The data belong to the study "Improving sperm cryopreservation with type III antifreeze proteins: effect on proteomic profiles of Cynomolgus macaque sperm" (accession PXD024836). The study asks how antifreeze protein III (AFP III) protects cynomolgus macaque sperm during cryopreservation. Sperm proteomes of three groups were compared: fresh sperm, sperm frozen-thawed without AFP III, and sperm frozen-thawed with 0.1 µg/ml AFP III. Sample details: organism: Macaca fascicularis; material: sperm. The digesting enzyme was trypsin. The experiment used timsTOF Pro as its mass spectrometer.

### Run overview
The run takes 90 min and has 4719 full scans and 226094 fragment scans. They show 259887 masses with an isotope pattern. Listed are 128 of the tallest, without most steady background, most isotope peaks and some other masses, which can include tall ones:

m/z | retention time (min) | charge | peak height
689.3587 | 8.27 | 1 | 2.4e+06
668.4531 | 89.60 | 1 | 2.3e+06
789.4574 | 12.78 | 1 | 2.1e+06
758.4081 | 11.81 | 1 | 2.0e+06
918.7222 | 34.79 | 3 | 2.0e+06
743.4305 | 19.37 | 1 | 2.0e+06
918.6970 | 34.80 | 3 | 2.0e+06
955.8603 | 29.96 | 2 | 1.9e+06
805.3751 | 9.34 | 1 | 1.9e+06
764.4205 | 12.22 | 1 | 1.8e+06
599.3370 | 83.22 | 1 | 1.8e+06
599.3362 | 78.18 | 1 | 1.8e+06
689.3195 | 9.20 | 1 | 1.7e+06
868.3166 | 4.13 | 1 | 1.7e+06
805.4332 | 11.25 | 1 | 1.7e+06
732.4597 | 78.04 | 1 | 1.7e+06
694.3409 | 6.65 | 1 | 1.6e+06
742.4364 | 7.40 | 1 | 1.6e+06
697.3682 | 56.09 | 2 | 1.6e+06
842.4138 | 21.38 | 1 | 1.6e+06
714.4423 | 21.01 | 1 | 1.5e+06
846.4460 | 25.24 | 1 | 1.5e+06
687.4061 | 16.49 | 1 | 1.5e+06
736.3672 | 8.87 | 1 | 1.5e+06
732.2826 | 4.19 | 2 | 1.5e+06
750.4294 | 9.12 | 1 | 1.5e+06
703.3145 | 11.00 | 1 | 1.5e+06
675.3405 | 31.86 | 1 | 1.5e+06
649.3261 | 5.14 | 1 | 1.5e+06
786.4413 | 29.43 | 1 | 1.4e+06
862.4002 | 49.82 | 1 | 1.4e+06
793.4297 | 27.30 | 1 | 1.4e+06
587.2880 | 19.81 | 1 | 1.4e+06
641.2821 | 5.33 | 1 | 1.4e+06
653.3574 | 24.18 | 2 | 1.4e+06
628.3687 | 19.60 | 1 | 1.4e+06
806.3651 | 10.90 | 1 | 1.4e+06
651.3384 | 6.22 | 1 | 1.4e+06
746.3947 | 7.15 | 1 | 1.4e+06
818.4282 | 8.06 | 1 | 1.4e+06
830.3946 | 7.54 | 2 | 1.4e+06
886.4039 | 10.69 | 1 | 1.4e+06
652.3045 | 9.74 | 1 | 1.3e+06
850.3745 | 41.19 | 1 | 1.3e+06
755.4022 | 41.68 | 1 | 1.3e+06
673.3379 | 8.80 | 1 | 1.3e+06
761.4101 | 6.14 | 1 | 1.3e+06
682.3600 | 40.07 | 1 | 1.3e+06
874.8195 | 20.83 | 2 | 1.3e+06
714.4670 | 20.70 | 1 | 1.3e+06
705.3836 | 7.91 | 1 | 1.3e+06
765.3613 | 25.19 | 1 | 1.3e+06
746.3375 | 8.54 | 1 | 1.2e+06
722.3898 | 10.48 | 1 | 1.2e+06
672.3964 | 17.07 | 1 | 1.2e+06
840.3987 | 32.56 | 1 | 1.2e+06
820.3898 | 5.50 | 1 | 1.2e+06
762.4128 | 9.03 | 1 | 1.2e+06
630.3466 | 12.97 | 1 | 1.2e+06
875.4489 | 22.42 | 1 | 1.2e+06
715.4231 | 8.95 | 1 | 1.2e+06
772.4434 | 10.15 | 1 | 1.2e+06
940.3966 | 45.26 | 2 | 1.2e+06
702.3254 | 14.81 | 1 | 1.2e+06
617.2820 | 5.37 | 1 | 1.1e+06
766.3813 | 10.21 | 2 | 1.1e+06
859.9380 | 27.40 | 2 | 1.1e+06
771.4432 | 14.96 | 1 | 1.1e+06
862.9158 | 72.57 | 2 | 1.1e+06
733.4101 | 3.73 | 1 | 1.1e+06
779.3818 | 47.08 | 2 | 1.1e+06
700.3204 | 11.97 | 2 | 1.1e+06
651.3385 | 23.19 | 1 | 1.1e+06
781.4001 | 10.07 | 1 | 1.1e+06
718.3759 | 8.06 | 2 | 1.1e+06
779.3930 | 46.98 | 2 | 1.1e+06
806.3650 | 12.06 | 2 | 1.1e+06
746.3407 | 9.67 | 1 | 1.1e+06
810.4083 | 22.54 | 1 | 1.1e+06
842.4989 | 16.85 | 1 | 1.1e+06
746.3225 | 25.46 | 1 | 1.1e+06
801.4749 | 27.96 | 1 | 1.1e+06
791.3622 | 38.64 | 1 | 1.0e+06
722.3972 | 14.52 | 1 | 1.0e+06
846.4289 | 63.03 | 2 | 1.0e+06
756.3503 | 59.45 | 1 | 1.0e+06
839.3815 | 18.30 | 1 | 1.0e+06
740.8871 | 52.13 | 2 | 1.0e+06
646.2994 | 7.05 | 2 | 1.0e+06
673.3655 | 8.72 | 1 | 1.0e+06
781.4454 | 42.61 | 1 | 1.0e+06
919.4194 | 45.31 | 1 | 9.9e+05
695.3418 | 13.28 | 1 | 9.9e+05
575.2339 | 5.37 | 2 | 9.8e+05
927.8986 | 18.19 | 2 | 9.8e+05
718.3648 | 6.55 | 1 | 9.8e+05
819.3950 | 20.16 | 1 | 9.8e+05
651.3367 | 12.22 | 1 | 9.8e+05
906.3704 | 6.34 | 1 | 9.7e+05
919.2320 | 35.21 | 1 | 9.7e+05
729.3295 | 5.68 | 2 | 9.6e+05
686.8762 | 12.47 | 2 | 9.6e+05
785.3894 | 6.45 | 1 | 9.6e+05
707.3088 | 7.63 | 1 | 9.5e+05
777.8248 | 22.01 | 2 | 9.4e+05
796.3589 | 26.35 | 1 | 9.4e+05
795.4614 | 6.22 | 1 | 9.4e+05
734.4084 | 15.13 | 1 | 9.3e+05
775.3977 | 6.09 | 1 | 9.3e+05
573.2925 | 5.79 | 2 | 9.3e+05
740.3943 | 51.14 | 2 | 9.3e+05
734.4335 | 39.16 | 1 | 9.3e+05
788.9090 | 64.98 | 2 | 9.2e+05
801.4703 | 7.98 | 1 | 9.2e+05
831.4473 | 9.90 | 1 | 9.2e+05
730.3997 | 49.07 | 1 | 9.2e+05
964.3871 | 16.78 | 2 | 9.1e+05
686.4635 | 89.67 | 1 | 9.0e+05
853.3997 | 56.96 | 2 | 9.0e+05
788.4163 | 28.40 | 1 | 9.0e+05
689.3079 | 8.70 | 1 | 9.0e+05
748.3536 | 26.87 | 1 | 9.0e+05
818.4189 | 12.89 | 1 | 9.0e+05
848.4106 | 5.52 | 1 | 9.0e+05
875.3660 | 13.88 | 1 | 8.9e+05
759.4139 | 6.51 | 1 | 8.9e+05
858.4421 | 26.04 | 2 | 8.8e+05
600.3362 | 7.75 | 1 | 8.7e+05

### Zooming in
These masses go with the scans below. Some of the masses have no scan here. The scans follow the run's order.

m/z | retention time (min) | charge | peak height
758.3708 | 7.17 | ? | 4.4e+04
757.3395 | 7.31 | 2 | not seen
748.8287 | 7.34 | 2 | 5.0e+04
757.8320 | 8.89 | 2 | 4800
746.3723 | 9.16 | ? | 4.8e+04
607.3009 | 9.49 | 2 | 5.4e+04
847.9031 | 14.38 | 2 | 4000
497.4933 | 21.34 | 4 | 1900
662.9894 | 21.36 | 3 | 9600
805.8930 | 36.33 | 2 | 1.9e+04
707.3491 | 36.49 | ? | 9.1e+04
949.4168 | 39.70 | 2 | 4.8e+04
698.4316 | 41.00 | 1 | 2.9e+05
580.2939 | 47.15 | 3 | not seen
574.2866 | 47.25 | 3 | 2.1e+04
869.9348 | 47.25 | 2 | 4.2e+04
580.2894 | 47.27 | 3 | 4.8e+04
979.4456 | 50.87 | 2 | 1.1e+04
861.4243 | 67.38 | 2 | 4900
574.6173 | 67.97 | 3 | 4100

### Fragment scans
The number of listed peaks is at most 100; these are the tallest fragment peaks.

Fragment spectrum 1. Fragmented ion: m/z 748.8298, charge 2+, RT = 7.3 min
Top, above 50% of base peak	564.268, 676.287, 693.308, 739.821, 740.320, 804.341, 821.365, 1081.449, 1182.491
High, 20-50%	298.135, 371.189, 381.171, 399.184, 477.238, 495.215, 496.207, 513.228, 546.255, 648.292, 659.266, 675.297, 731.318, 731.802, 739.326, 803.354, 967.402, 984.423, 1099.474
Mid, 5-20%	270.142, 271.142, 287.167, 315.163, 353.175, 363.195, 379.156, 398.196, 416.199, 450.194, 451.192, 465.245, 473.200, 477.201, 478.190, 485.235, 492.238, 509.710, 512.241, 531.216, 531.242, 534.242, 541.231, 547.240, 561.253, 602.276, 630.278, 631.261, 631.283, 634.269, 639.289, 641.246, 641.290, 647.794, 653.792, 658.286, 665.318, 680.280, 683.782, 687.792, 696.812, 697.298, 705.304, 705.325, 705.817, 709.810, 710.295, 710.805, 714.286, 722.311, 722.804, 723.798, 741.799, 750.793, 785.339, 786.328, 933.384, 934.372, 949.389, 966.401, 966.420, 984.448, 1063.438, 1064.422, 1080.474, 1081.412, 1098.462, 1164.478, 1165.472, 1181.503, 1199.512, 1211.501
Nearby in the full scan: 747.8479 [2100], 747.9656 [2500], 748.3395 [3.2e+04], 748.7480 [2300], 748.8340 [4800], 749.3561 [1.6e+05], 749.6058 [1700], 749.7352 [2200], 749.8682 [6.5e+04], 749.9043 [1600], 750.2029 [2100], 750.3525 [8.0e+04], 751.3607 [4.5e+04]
Best hit: SNLTN[-17.0265]YQESNTSR (likely)
Interpreted peaks:
a3 287.167
b3-NH3 298.135
b3 315.163
y3 363.195
b4-H2O 398.196
b4-NH3 399.184
y4 477.238
b5-H2O 495.215
b5-NH3 496.207
b5 513.228
y9^2+ 541.231
y5-H2O 546.255
y5-NH3 547.240
y5 564.268
y11-H2O^2+ 639.289
y11^2+ 648.292
b6-H2O 658.286
b6-NH3 659.266
y6-H2O 675.297
b6 676.287
y6 693.308
y12^2+ 705.304
parent-H2O^2+ 739.821
parent-NH3^2+ 740.320
b7-H2O 786.328
y7-H2O 803.354
b7 804.341
y7 821.365
b8 933.384
y8-H2O 966.420
y8-NH3 967.402
y8 984.423
y9-H2O 1063.438
y9-NH3 1064.422
y9 1081.449
y10-H2O 1164.478
y10-NH3 1165.472
y10 1182.491

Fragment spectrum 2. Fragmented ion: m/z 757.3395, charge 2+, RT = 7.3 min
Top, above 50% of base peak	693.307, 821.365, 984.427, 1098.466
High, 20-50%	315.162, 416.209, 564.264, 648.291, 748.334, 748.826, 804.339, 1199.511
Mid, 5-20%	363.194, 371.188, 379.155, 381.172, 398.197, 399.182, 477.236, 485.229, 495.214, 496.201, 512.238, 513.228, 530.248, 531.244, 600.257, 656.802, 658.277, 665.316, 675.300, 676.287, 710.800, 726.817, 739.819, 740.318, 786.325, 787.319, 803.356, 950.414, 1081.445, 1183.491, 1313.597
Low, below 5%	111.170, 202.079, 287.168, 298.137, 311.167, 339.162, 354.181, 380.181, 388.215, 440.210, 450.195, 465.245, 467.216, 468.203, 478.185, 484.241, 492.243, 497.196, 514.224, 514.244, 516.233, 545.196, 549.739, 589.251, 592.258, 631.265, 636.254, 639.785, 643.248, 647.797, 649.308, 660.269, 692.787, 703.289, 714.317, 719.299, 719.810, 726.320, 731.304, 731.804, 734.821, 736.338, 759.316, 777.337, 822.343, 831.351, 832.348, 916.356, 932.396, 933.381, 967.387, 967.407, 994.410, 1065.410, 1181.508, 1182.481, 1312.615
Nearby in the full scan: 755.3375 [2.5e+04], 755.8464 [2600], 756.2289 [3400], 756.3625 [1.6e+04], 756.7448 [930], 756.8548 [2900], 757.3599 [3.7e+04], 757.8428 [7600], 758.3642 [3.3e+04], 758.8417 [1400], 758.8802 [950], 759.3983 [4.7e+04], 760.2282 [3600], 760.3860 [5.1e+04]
Best hit: SNLTNYQESNTSR (confident)
Interpreted peaks:
b2 202.079
a3 287.168
b3-NH3 298.137
b3 315.162
y3 363.194
TNY internal 379.155
a4 388.215
b4-H2O 398.197
b4-NH3 399.182
b4 416.209
y4 477.236
b5-H2O 512.238
b5-NH3 513.228
b5 530.248
y9^2+ 549.739
y5 564.264
y10^2+ 600.257
y11-H2O^2+ 647.797
y11-NH3^2+ 648.291
y11^2+ 656.802
a6 665.316
b6-H2O 675.300
b6-NH3 676.287
b6 693.307
parent-H2O^2+ 748.334
parent-NH3^2+ 748.826
b7-H2O 803.356
b7-NH3 804.339
b7 821.365
b8-H2O 932.396
b8-NH3 933.381
b8 950.414
y8-NH3 967.407
y8 984.427
y9-NH3 1081.445
y9 1098.466
y10-H2O 1181.508
y10-NH3 1182.481
y10 1199.511
y11 1312.615

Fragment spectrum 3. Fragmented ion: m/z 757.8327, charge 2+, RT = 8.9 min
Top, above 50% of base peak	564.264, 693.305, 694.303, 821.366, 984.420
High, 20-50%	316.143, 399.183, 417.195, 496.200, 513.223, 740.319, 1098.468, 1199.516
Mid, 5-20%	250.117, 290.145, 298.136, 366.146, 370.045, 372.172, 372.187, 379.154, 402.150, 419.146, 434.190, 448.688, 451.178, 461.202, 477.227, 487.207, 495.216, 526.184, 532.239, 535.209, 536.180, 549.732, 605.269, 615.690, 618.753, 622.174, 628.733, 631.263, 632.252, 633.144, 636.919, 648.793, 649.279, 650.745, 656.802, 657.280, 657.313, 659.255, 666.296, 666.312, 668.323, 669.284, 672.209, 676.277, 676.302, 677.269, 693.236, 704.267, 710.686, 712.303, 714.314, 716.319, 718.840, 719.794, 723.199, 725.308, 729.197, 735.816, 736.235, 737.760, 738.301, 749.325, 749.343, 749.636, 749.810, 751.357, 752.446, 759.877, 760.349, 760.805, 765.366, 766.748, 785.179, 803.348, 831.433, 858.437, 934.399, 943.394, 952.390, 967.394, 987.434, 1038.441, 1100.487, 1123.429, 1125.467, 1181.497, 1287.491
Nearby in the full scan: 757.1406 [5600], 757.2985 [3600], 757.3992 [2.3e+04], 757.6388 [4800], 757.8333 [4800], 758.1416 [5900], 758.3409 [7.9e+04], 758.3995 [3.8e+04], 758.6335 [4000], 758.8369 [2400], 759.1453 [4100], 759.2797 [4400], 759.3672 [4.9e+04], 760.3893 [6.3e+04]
Relative to scan 2, the neutral mass is about 0.99 Da heavier. The peaks in common include that scan's y4, y5, y8, y9, y9^2+, y10 and y11^2+. Moved by the same mass: that scan's b3 to 316.143, b4 to 417.195, b6 to 694.303.
Best hit: SN[+0.9840]LTNYQESNTSR (confident)
Interpreted peaks:
b3-H2O 298.136
b3 316.143
TNY internal 379.154
b4-H2O 399.183
b4 417.195
y4 477.227
b5-H2O 513.223
NYQE internal 535.209
y9^2+ 549.732
y5 564.264
y11^2+ 656.802
b6-H2O 676.302
b6-NH3 677.269
y6 693.305
b6 694.303
y12^2+ 714.314
parent-NH3^2+ 749.325
y7-H2O 803.348
y7 821.366
y8-NH3 967.394
y8 984.420
b9 1038.441
y9 1098.468
y10-H2O 1181.497
y10 1199.516

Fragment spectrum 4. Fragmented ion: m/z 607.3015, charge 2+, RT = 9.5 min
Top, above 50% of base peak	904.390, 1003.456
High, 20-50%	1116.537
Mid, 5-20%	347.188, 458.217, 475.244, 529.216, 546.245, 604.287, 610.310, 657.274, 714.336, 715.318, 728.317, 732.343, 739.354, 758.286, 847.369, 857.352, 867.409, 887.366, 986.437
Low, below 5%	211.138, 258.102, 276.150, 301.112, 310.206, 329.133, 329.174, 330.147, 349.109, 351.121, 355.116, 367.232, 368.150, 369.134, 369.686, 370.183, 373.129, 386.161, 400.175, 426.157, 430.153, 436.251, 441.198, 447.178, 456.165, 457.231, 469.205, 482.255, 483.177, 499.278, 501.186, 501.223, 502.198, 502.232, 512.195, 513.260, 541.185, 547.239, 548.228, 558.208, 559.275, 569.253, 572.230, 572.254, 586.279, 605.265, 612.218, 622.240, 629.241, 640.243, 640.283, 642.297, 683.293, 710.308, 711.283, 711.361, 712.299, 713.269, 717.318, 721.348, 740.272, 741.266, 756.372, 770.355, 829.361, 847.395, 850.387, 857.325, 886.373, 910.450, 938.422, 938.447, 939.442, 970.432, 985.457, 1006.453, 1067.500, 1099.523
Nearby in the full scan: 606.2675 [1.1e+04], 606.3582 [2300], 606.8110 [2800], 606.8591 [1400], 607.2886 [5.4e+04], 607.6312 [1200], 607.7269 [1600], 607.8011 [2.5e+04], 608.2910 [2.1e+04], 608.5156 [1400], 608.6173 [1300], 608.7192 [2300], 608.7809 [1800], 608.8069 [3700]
Best hit: PIVGDQEQAEK (confident)
Interpreted peaks:
y2 276.150
GDQ internal 301.112
b3 310.206
y3-H2O 329.174
y3 347.188
b4 367.232
QEQ-H2O internal 368.150
DQE internal 373.129
QEQ internal 386.161
VGDQ internal 400.175
GDQE internal 430.153
y4-H2O 457.231
y4-NH3 458.217
y4 475.244
b5 482.255
DQEQ internal 501.186
y9^2+ 502.232
y5-H2O 586.279
y5 604.287
b6 610.310
a7 711.361
y6-H2O 714.336
y6-NH3 715.318
b7-H2O 721.348
y6 732.343
b7 739.354
y7-H2O 829.361
y7 847.369
b8-NH3 850.387
b8 867.409
y8-H2O 886.373
y8-NH3 887.366
y8 904.390
a9 910.450
b9 938.447
b9 iso1 939.442
y9-NH3 986.437
y9 1003.456
y10 1116.537

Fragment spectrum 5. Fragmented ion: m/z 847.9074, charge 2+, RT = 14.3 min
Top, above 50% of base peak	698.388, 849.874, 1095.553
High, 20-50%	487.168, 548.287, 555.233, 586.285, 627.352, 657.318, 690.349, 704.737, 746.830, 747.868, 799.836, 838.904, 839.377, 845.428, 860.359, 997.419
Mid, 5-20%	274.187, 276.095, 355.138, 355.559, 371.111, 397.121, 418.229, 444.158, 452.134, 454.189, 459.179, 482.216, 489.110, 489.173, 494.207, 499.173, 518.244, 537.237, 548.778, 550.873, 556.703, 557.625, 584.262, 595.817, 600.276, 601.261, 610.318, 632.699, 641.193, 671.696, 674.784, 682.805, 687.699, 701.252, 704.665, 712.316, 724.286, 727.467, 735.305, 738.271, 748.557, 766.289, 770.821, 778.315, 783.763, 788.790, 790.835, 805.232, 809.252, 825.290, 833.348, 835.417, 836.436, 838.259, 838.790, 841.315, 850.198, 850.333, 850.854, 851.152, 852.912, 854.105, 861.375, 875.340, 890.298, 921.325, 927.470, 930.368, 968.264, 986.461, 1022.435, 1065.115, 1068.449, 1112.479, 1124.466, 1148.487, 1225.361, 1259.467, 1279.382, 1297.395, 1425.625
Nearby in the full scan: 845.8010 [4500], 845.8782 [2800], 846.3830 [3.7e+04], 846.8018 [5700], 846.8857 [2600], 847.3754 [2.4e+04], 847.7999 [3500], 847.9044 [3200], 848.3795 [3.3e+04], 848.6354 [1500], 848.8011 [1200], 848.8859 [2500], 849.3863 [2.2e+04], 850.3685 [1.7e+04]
Best hit: AEDGNIPYHAPQQVR (confident)
Interpreted peaks:
y2 274.187
y7^2+ 418.229
a5 459.179
b5 487.168
y9^2+ 548.287
y5-NH3 610.318
y5 627.352
y12^2+ 690.349
y6 698.388
y13^2+ 747.868
parent-H2O^2+ 838.904
b8 860.359
b9 997.419
b10 1068.449
y9 1095.553
b11-NH3 1148.487

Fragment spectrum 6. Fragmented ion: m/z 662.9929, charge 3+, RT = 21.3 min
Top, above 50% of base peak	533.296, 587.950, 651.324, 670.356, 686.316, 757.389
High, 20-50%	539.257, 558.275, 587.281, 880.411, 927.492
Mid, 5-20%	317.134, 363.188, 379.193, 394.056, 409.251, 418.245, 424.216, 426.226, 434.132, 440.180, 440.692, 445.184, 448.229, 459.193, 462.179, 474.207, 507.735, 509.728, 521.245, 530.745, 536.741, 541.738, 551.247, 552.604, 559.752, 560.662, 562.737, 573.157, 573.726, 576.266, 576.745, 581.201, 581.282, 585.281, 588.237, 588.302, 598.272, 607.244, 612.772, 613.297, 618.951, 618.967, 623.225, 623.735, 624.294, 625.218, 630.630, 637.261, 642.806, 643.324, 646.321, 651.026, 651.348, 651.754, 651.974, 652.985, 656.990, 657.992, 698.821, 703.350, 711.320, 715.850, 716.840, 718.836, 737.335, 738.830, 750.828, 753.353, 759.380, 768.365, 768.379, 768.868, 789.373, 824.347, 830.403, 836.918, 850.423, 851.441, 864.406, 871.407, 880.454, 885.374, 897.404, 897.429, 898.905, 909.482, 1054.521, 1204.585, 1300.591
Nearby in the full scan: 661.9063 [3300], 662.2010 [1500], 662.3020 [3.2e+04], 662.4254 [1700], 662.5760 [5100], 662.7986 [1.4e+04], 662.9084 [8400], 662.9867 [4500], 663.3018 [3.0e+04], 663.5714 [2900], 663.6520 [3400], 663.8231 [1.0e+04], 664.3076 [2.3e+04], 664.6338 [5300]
Best hit: VQSHSFPNYGLSHGLTSR (confident)
Interpreted peaks:
y3 363.188
y7^2+ 379.193
b8-NH3^2+ 440.692
SHSF internal 459.193
b5-H2O 521.245
b9^2+ 530.745
y5 533.296
b5 539.257
y15^3+ 558.275
y16^3+ 587.281
y12-NH3^2+ 642.806
y12^2+ 651.324
parent-H2O^3+ 656.990
y6 670.356
b6 686.316
y13-H2O^2+ 715.850
b13-H2O^2+ 718.836
y7 757.389
y14-H2O^2+ 759.380
y14^2+ 768.379
y15^2+ 836.918
y16-H2O^2+ 871.407
b8-NH3 880.411
b8 897.429
y9-H2O 909.482
y9 927.492
y11 1204.585
b12-NH3 1300.591

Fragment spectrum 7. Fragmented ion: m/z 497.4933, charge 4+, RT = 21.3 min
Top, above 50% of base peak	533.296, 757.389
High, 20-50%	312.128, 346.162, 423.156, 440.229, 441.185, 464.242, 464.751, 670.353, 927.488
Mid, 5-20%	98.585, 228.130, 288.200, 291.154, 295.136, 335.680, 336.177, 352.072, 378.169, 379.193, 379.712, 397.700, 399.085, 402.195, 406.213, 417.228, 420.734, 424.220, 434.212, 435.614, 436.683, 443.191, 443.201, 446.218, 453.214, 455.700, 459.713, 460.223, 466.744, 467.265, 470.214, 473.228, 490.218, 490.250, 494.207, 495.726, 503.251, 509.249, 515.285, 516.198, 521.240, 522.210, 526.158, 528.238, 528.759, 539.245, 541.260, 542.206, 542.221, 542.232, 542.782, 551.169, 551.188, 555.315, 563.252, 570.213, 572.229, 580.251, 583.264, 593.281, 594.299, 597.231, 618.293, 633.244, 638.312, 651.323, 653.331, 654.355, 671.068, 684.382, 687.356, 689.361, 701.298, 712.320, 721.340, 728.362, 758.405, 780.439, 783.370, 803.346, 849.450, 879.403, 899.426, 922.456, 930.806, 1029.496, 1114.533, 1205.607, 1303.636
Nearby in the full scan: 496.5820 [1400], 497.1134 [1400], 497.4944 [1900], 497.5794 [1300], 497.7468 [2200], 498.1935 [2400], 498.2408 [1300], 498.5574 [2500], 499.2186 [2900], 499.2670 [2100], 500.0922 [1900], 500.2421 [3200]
Same neutral mass as scan 6, at another charge and at about the same time. The peaks in common include scan 6's b5, y5, y6, y7, y7^2+, y9 and y12^2+.
Best hit: VQSHSFPNYGLSHGLTSR (probable)
Interpreted peaks:
b2 228.130
SHS internal 312.128
y6^2+ 335.680
y7^2+ 379.193
b4-H2O 434.212
y9^2+ 464.242
y5-H2O 515.285
b5-H2O 521.240
y5 533.296
b5 539.245
y12^2+ 651.323
y6-NH3 653.331
y6 670.353
y7 757.389
b7 783.370
b8-H2O 879.403
y9 927.488

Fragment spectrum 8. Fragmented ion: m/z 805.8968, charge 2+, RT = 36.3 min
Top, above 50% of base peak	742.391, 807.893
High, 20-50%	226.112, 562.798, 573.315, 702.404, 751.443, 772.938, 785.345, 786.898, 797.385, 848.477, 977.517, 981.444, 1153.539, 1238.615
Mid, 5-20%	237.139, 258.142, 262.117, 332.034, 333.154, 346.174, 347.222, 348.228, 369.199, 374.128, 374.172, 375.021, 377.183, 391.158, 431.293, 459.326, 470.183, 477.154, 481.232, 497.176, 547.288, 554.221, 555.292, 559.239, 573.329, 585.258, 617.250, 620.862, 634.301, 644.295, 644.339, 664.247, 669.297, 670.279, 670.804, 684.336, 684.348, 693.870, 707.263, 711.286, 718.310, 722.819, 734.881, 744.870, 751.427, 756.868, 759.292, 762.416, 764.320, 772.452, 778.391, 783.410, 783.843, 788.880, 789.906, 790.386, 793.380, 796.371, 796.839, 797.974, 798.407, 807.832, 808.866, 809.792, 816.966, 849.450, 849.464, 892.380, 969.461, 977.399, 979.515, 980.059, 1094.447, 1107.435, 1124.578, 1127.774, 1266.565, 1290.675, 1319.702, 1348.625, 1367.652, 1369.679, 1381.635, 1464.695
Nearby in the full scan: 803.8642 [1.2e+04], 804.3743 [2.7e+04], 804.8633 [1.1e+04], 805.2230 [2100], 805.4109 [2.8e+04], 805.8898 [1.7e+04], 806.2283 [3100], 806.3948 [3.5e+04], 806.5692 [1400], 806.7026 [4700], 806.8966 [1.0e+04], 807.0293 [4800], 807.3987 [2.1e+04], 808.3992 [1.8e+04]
Best hit: GSVENFEFKPELSK (probable)
Interpreted peaks:
b3-H2O 226.112
y3 347.222
b5-NH3 470.183
y9^2+ 562.798
y5 573.329
b6-NH3 617.250
y11^2+ 684.348
parent-NH3^2+ 797.385
y7 848.477
b8-H2O 892.380
y8 977.517
y9 1124.578
y10 1238.615
y11 1367.652
b13 1464.695

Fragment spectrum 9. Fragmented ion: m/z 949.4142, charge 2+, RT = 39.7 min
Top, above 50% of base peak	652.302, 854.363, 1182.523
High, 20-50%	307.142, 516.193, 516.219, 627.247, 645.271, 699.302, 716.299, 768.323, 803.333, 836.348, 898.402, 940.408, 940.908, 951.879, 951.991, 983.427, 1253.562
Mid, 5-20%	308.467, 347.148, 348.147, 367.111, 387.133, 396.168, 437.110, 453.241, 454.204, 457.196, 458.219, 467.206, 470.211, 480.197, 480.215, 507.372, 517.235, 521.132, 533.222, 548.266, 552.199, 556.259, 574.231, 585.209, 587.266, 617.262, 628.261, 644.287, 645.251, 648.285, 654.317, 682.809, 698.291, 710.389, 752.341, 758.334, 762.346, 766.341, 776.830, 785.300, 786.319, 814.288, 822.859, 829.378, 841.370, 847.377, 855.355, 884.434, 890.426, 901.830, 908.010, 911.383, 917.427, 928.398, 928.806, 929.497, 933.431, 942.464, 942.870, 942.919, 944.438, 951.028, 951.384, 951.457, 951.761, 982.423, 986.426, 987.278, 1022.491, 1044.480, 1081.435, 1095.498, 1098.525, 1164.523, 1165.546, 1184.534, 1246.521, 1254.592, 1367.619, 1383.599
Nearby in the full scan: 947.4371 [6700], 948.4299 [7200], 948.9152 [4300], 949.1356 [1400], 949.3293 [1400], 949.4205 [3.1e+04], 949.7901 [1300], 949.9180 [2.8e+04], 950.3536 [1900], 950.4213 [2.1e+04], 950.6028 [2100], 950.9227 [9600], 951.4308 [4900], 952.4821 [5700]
Best hit: SLEDAEASLQSDPTFC[+57.0215]K (confident)
Interpreted peaks:
y2 307.142
y3 454.204
b5 516.219
y9^2+ 548.266
b6-H2O 627.247
b6 645.271
y5 652.302
y12-H2O^2+ 682.809
b7-H2O 698.291
b7 716.299
b8 803.333
y7-H2O 836.348
y7 854.363
b9-H2O 898.402
parent-H2O^2+ 940.408
parent-NH3^2+ 940.908
y8 982.423
b10 1044.480
y9 1095.498
y10-H2O 1164.523
y10 1182.523
b12 1246.521
y11 1253.562

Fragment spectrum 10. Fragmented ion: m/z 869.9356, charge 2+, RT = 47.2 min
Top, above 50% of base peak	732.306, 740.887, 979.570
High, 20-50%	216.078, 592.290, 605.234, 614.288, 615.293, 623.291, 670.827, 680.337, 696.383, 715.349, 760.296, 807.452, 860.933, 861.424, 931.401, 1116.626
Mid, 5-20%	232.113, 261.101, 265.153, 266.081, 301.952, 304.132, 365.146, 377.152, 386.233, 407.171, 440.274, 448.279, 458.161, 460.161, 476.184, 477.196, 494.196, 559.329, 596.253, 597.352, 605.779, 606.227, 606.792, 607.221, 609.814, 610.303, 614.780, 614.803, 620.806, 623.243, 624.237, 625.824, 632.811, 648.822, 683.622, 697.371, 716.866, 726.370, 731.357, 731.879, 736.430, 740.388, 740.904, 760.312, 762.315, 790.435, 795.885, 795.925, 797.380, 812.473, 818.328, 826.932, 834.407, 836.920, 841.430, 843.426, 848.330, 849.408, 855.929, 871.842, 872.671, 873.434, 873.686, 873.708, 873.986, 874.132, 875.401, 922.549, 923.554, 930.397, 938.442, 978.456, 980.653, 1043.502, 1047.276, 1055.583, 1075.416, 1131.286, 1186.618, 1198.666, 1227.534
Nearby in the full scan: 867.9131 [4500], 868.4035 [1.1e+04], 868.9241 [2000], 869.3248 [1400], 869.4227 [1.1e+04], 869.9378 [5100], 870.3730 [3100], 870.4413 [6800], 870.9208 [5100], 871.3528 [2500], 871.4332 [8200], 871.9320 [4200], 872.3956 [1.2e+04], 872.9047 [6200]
Best hit: C[+57.0215]VFSEHGLLTTIAYK (confident)
Interpreted peaks:
a2 232.113
b3 407.171
b4-H2O 476.184
b4 494.196
b5-H2O 605.234
b11-H2O^2+ 614.288
b5 623.243
b11^2+ 623.291
b12-H2O^2+ 670.827
y6 696.383
b13^2+ 715.349
y13-NH3^2+ 731.879
a6 732.306
y13^2+ 740.388
b6 760.296
parent-H2O^2+ 860.933
parent-NH3^2+ 861.424
y8 922.549
b8 930.397
y9 979.570
y10 1116.626

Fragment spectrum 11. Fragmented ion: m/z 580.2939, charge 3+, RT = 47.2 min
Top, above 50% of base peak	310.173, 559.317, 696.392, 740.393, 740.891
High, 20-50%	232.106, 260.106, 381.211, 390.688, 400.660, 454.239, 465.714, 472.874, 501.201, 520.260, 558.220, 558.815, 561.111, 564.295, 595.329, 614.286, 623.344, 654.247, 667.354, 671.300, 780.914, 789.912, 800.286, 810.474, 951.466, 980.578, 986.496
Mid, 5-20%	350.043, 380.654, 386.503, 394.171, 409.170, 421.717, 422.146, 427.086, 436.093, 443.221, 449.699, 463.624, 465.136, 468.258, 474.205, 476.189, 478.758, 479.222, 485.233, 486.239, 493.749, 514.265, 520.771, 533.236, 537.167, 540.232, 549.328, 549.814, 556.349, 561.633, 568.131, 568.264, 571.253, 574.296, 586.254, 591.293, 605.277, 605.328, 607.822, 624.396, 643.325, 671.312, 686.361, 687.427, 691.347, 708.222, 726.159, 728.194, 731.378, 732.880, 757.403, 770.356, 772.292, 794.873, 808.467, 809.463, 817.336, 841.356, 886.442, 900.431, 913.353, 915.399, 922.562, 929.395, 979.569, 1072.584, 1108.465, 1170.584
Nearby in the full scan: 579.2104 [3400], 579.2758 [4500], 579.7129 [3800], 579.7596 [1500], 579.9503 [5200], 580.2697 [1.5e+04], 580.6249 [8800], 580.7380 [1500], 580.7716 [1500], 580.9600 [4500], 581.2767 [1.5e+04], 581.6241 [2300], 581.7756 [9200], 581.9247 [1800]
Same neutral mass as scan 10, at another charge and at about the same time. Shared peaks include scan 10's y6, y8, y9 and y13^2+.
Best hit: C[+57.0215]VFSEHGLLTTIAYK (confident)
Interpreted peaks:
b2 260.106
y2 310.173
b6^2+ 380.654
y3 381.211
b7^2+ 409.170
b8^2+ 465.714
b4-H2O 476.189
y10-H2O^2+ 549.814
y10^2+ 558.815
parent-H2O^3+ 574.296
b11-H2O^2+ 614.286
y11^2+ 623.344
y6 696.392
y13-H2O^2+ 731.378
y13^2+ 740.393
y13^2+ iso1 740.891
y14-H2O^2+ 780.914
y7 809.463
b7 817.336
y8 922.562
y9 979.569

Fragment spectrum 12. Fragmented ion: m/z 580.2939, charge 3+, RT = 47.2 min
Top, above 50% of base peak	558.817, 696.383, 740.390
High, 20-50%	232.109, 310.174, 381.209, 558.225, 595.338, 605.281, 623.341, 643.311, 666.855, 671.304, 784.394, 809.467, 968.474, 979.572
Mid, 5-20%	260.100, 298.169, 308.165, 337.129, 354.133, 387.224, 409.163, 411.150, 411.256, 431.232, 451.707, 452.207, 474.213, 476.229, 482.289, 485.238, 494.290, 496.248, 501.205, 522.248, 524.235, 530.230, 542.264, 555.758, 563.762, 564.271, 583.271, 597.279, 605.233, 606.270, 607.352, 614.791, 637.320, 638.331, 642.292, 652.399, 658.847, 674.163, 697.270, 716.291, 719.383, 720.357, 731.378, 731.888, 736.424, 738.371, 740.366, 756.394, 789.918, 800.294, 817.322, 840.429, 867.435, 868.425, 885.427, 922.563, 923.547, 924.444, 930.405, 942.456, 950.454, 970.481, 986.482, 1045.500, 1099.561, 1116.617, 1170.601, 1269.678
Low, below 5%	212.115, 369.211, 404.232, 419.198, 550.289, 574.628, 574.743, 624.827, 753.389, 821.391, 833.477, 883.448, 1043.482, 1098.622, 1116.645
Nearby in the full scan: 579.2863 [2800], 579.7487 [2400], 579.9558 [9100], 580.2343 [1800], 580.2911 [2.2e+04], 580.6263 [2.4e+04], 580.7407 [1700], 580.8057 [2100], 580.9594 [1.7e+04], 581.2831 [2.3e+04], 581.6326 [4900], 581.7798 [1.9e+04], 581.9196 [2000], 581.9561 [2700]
Same precursor as scan 11 and at about the same time. The peaks in common include that scan's y3, y6, y7, y8, y9, y10^2+, y11^2+ and y13^2+.
Best hit: C[+57.0215]VFSEHGLLTTIAYK (confident)
Interpreted peaks:
a2 232.109
b2 260.100
y5^2+ 298.169
y2 310.174
y3 381.209
b7^2+ 409.163
y4 494.290
FSEH internal 501.205
b9^2+ 522.248
y10^2+ 558.817
b10-H2O^2+ 563.762
parent-NH3^3+ 574.628
y5 595.338
b5-H2O 605.233
y11^2+ 623.341
y12^2+ 666.855
y6 696.383
y13-H2O^2+ 731.378
y13^2+ 740.390
y14^2+ 789.918
y7 809.467
b7 817.322
y8 922.563
b8 930.405
y9 979.572
b9 1043.482
y10-H2O 1098.622
y10 1116.645

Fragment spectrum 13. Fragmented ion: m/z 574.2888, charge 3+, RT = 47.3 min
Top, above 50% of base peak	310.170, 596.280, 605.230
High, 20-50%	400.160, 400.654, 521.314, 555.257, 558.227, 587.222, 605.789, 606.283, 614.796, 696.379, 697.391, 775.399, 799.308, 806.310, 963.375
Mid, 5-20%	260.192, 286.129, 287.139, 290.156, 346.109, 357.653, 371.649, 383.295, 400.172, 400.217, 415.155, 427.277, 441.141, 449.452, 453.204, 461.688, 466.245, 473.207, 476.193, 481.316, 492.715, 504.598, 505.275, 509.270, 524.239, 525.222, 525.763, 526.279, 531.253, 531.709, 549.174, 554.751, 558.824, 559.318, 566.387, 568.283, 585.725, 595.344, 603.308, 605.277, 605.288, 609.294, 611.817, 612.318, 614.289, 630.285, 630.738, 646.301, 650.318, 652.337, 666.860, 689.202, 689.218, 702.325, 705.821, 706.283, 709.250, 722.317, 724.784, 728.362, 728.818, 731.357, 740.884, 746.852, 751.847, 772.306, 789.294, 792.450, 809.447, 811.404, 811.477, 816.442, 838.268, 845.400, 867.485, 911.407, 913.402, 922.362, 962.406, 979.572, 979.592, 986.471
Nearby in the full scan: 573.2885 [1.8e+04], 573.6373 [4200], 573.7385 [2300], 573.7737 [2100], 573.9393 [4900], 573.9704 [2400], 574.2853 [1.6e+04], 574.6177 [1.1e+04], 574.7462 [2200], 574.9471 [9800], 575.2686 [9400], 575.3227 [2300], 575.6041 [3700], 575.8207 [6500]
Best hit: C[+57.0215]VFSE[-18.0106]HGLLTTIAYK (possible); or C[+57.0215]VFS[-18.0106]EHGLLTTIAYK (possible)
The fragments leave the site open.
Interpreted peaks under the best match:
y2 310.170
b6^2+ 371.649
b7^2+ 400.160
b4-H2O 476.193
b10-H2O^2+ 554.751
y10^2+ 558.824
parent-H2O^3+ 568.283
b5-H2O 587.222
y5 595.344
b5 605.230
b11-H2O^2+ 605.288
b11^2+ 614.289
b11^2+ iso1 614.796
y6 696.379
y7-NH3 792.450
b7 799.308
y9 979.572

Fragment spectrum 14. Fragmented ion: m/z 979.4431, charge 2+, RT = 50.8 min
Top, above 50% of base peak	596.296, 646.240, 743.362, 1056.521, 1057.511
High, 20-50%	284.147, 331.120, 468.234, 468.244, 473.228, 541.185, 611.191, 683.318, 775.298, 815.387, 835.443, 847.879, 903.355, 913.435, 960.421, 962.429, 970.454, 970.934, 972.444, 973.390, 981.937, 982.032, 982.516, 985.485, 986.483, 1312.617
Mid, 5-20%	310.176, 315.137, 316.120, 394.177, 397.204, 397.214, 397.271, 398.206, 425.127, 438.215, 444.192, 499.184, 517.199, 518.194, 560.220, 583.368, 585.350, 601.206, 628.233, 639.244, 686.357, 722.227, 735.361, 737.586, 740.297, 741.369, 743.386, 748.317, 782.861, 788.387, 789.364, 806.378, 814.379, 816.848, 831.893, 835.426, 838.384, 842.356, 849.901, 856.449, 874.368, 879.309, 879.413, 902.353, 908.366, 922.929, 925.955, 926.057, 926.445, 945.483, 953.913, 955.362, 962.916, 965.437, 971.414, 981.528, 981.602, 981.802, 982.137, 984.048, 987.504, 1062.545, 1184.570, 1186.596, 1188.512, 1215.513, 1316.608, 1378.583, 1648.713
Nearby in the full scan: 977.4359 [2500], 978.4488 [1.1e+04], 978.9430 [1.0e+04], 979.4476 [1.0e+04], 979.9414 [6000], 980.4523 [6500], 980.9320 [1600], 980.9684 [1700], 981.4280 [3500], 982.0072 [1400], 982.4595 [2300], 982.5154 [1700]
Best hit: DSQWEQQAEIFQASYK (confident)
Interpreted peaks:
y2 310.176
b3 331.120
y3 397.204
y4 468.244
b4-H2O 499.184
b4 517.199
y5 596.296
b5-H2O 628.233
b5 646.240
y6 743.362
y13^2+ 814.379
y7 856.449
b7 902.353
parent-NH3^2+ 970.934
b8 973.390
y8 985.485
y9 1056.521
y10 1184.570
b10 1215.513
b14 1648.713

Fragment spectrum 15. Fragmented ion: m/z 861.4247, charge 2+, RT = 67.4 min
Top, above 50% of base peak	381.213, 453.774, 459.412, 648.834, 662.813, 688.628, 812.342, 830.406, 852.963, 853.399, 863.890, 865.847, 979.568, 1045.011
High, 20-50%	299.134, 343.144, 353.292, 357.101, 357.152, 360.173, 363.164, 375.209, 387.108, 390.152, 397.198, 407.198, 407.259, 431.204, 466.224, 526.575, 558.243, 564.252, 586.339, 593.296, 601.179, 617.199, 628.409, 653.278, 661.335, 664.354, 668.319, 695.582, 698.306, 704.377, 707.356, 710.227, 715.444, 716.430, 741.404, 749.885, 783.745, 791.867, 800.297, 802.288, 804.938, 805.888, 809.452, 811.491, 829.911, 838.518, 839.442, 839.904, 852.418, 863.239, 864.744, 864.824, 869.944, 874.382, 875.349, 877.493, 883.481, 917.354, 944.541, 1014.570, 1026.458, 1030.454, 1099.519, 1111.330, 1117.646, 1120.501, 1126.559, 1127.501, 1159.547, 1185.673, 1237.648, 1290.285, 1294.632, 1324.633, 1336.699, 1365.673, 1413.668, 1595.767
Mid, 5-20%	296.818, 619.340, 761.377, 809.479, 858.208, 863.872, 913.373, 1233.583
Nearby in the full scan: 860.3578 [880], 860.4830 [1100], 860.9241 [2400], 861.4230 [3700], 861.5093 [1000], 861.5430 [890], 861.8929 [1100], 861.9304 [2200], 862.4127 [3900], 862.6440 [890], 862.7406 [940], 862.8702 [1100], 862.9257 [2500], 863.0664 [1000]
Best hit: C[+39.9949]VFSEHGLLTTIAYK (unlikely)
Interpreted peaks:
y3 381.213
b3 390.152
b10^2+ 564.252
b7 800.297
y7 809.479
parent-H2O^2+ 852.418
b8 913.373
y9 979.568
b9 1026.458
a10 1099.519
b10 1127.501

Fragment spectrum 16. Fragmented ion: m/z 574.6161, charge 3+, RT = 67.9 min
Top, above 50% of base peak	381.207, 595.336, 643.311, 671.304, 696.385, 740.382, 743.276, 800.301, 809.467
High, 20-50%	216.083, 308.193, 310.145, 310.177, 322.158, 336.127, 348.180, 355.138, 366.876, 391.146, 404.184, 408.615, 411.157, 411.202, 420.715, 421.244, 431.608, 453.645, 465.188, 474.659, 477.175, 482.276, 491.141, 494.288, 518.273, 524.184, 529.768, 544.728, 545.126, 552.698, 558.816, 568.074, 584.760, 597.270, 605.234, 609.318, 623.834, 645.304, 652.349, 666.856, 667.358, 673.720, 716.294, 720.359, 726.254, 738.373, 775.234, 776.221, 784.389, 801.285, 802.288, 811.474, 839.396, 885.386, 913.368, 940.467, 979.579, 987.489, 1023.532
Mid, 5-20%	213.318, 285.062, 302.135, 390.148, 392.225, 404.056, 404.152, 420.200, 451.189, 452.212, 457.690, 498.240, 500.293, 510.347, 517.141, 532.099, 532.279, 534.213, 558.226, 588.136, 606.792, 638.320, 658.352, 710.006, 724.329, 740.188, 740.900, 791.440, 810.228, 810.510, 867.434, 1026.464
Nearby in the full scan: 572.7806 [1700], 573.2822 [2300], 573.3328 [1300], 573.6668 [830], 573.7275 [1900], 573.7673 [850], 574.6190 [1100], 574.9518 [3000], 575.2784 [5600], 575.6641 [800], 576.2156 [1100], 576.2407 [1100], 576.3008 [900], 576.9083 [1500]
Relative to scan 10, this peptide measures about 17.03 Da lighter. The peaks in common include scan 10's y6, y9 and y13^2+. Moved by the same mass: that scan's b3 to 390.148, b4 to 477.175, b6 to 743.276, b8 to 913.368.
Best hit: C[+39.9949]VFSEHGLLTTIAYK (likely)
Interpreted peaks:
y2 310.177
y3 381.207
b3 390.148
SEHG internal 411.157
b4 477.175
y4 494.288
y10^2+ 558.816
y5 595.336
y12-NH3^2+ 658.352
y12^2+ 666.856
y12^2+ iso1 667.358
y6 696.385
y13^2+ 740.382
b6 743.276
b7 800.301
y7 809.467
a8 885.386
b8 913.368
y9 979.579
b9 1026.464

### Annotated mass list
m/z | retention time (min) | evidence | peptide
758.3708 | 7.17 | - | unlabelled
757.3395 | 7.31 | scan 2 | SNLTNYQESNTSR
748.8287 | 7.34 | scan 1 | SNLTN[-17.0265]YQESNTSR (uncertain)
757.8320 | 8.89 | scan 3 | SN[+0.9840]LTNYQESNTSR
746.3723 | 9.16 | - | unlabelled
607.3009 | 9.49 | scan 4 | PIVGDQEQAEK
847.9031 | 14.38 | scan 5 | AEDGNIPYHAPQQVR
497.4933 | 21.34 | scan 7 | VQSHSFPNYGLSHGLTSR
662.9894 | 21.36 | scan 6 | VQSHSFPNYGLSHGLTSR
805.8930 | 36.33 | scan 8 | GSVENFEFKPELSK
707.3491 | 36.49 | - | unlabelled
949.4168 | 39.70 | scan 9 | SLEDAEASLQSDPTFC[+57.0215]K
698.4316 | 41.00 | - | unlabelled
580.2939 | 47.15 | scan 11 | C[+57.0215]VFSEHGLLTTIAYK
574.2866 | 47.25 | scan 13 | C[+57.0215]VFSE[-18.0106]HGLLTTIAYK (only a guess)
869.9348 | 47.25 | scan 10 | C[+57.0215]VFSEHGLLTTIAYK
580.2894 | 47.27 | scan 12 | C[+57.0215]VFSEHGLLTTIAYK
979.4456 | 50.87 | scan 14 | DSQWEQQAEIFQASYK
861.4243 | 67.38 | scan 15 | C[+39.9949]VFSEHGLLTTIAYK (only a guess)
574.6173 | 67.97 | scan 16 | C[+39.9949]VFSEHGLLTTIAYK (uncertain)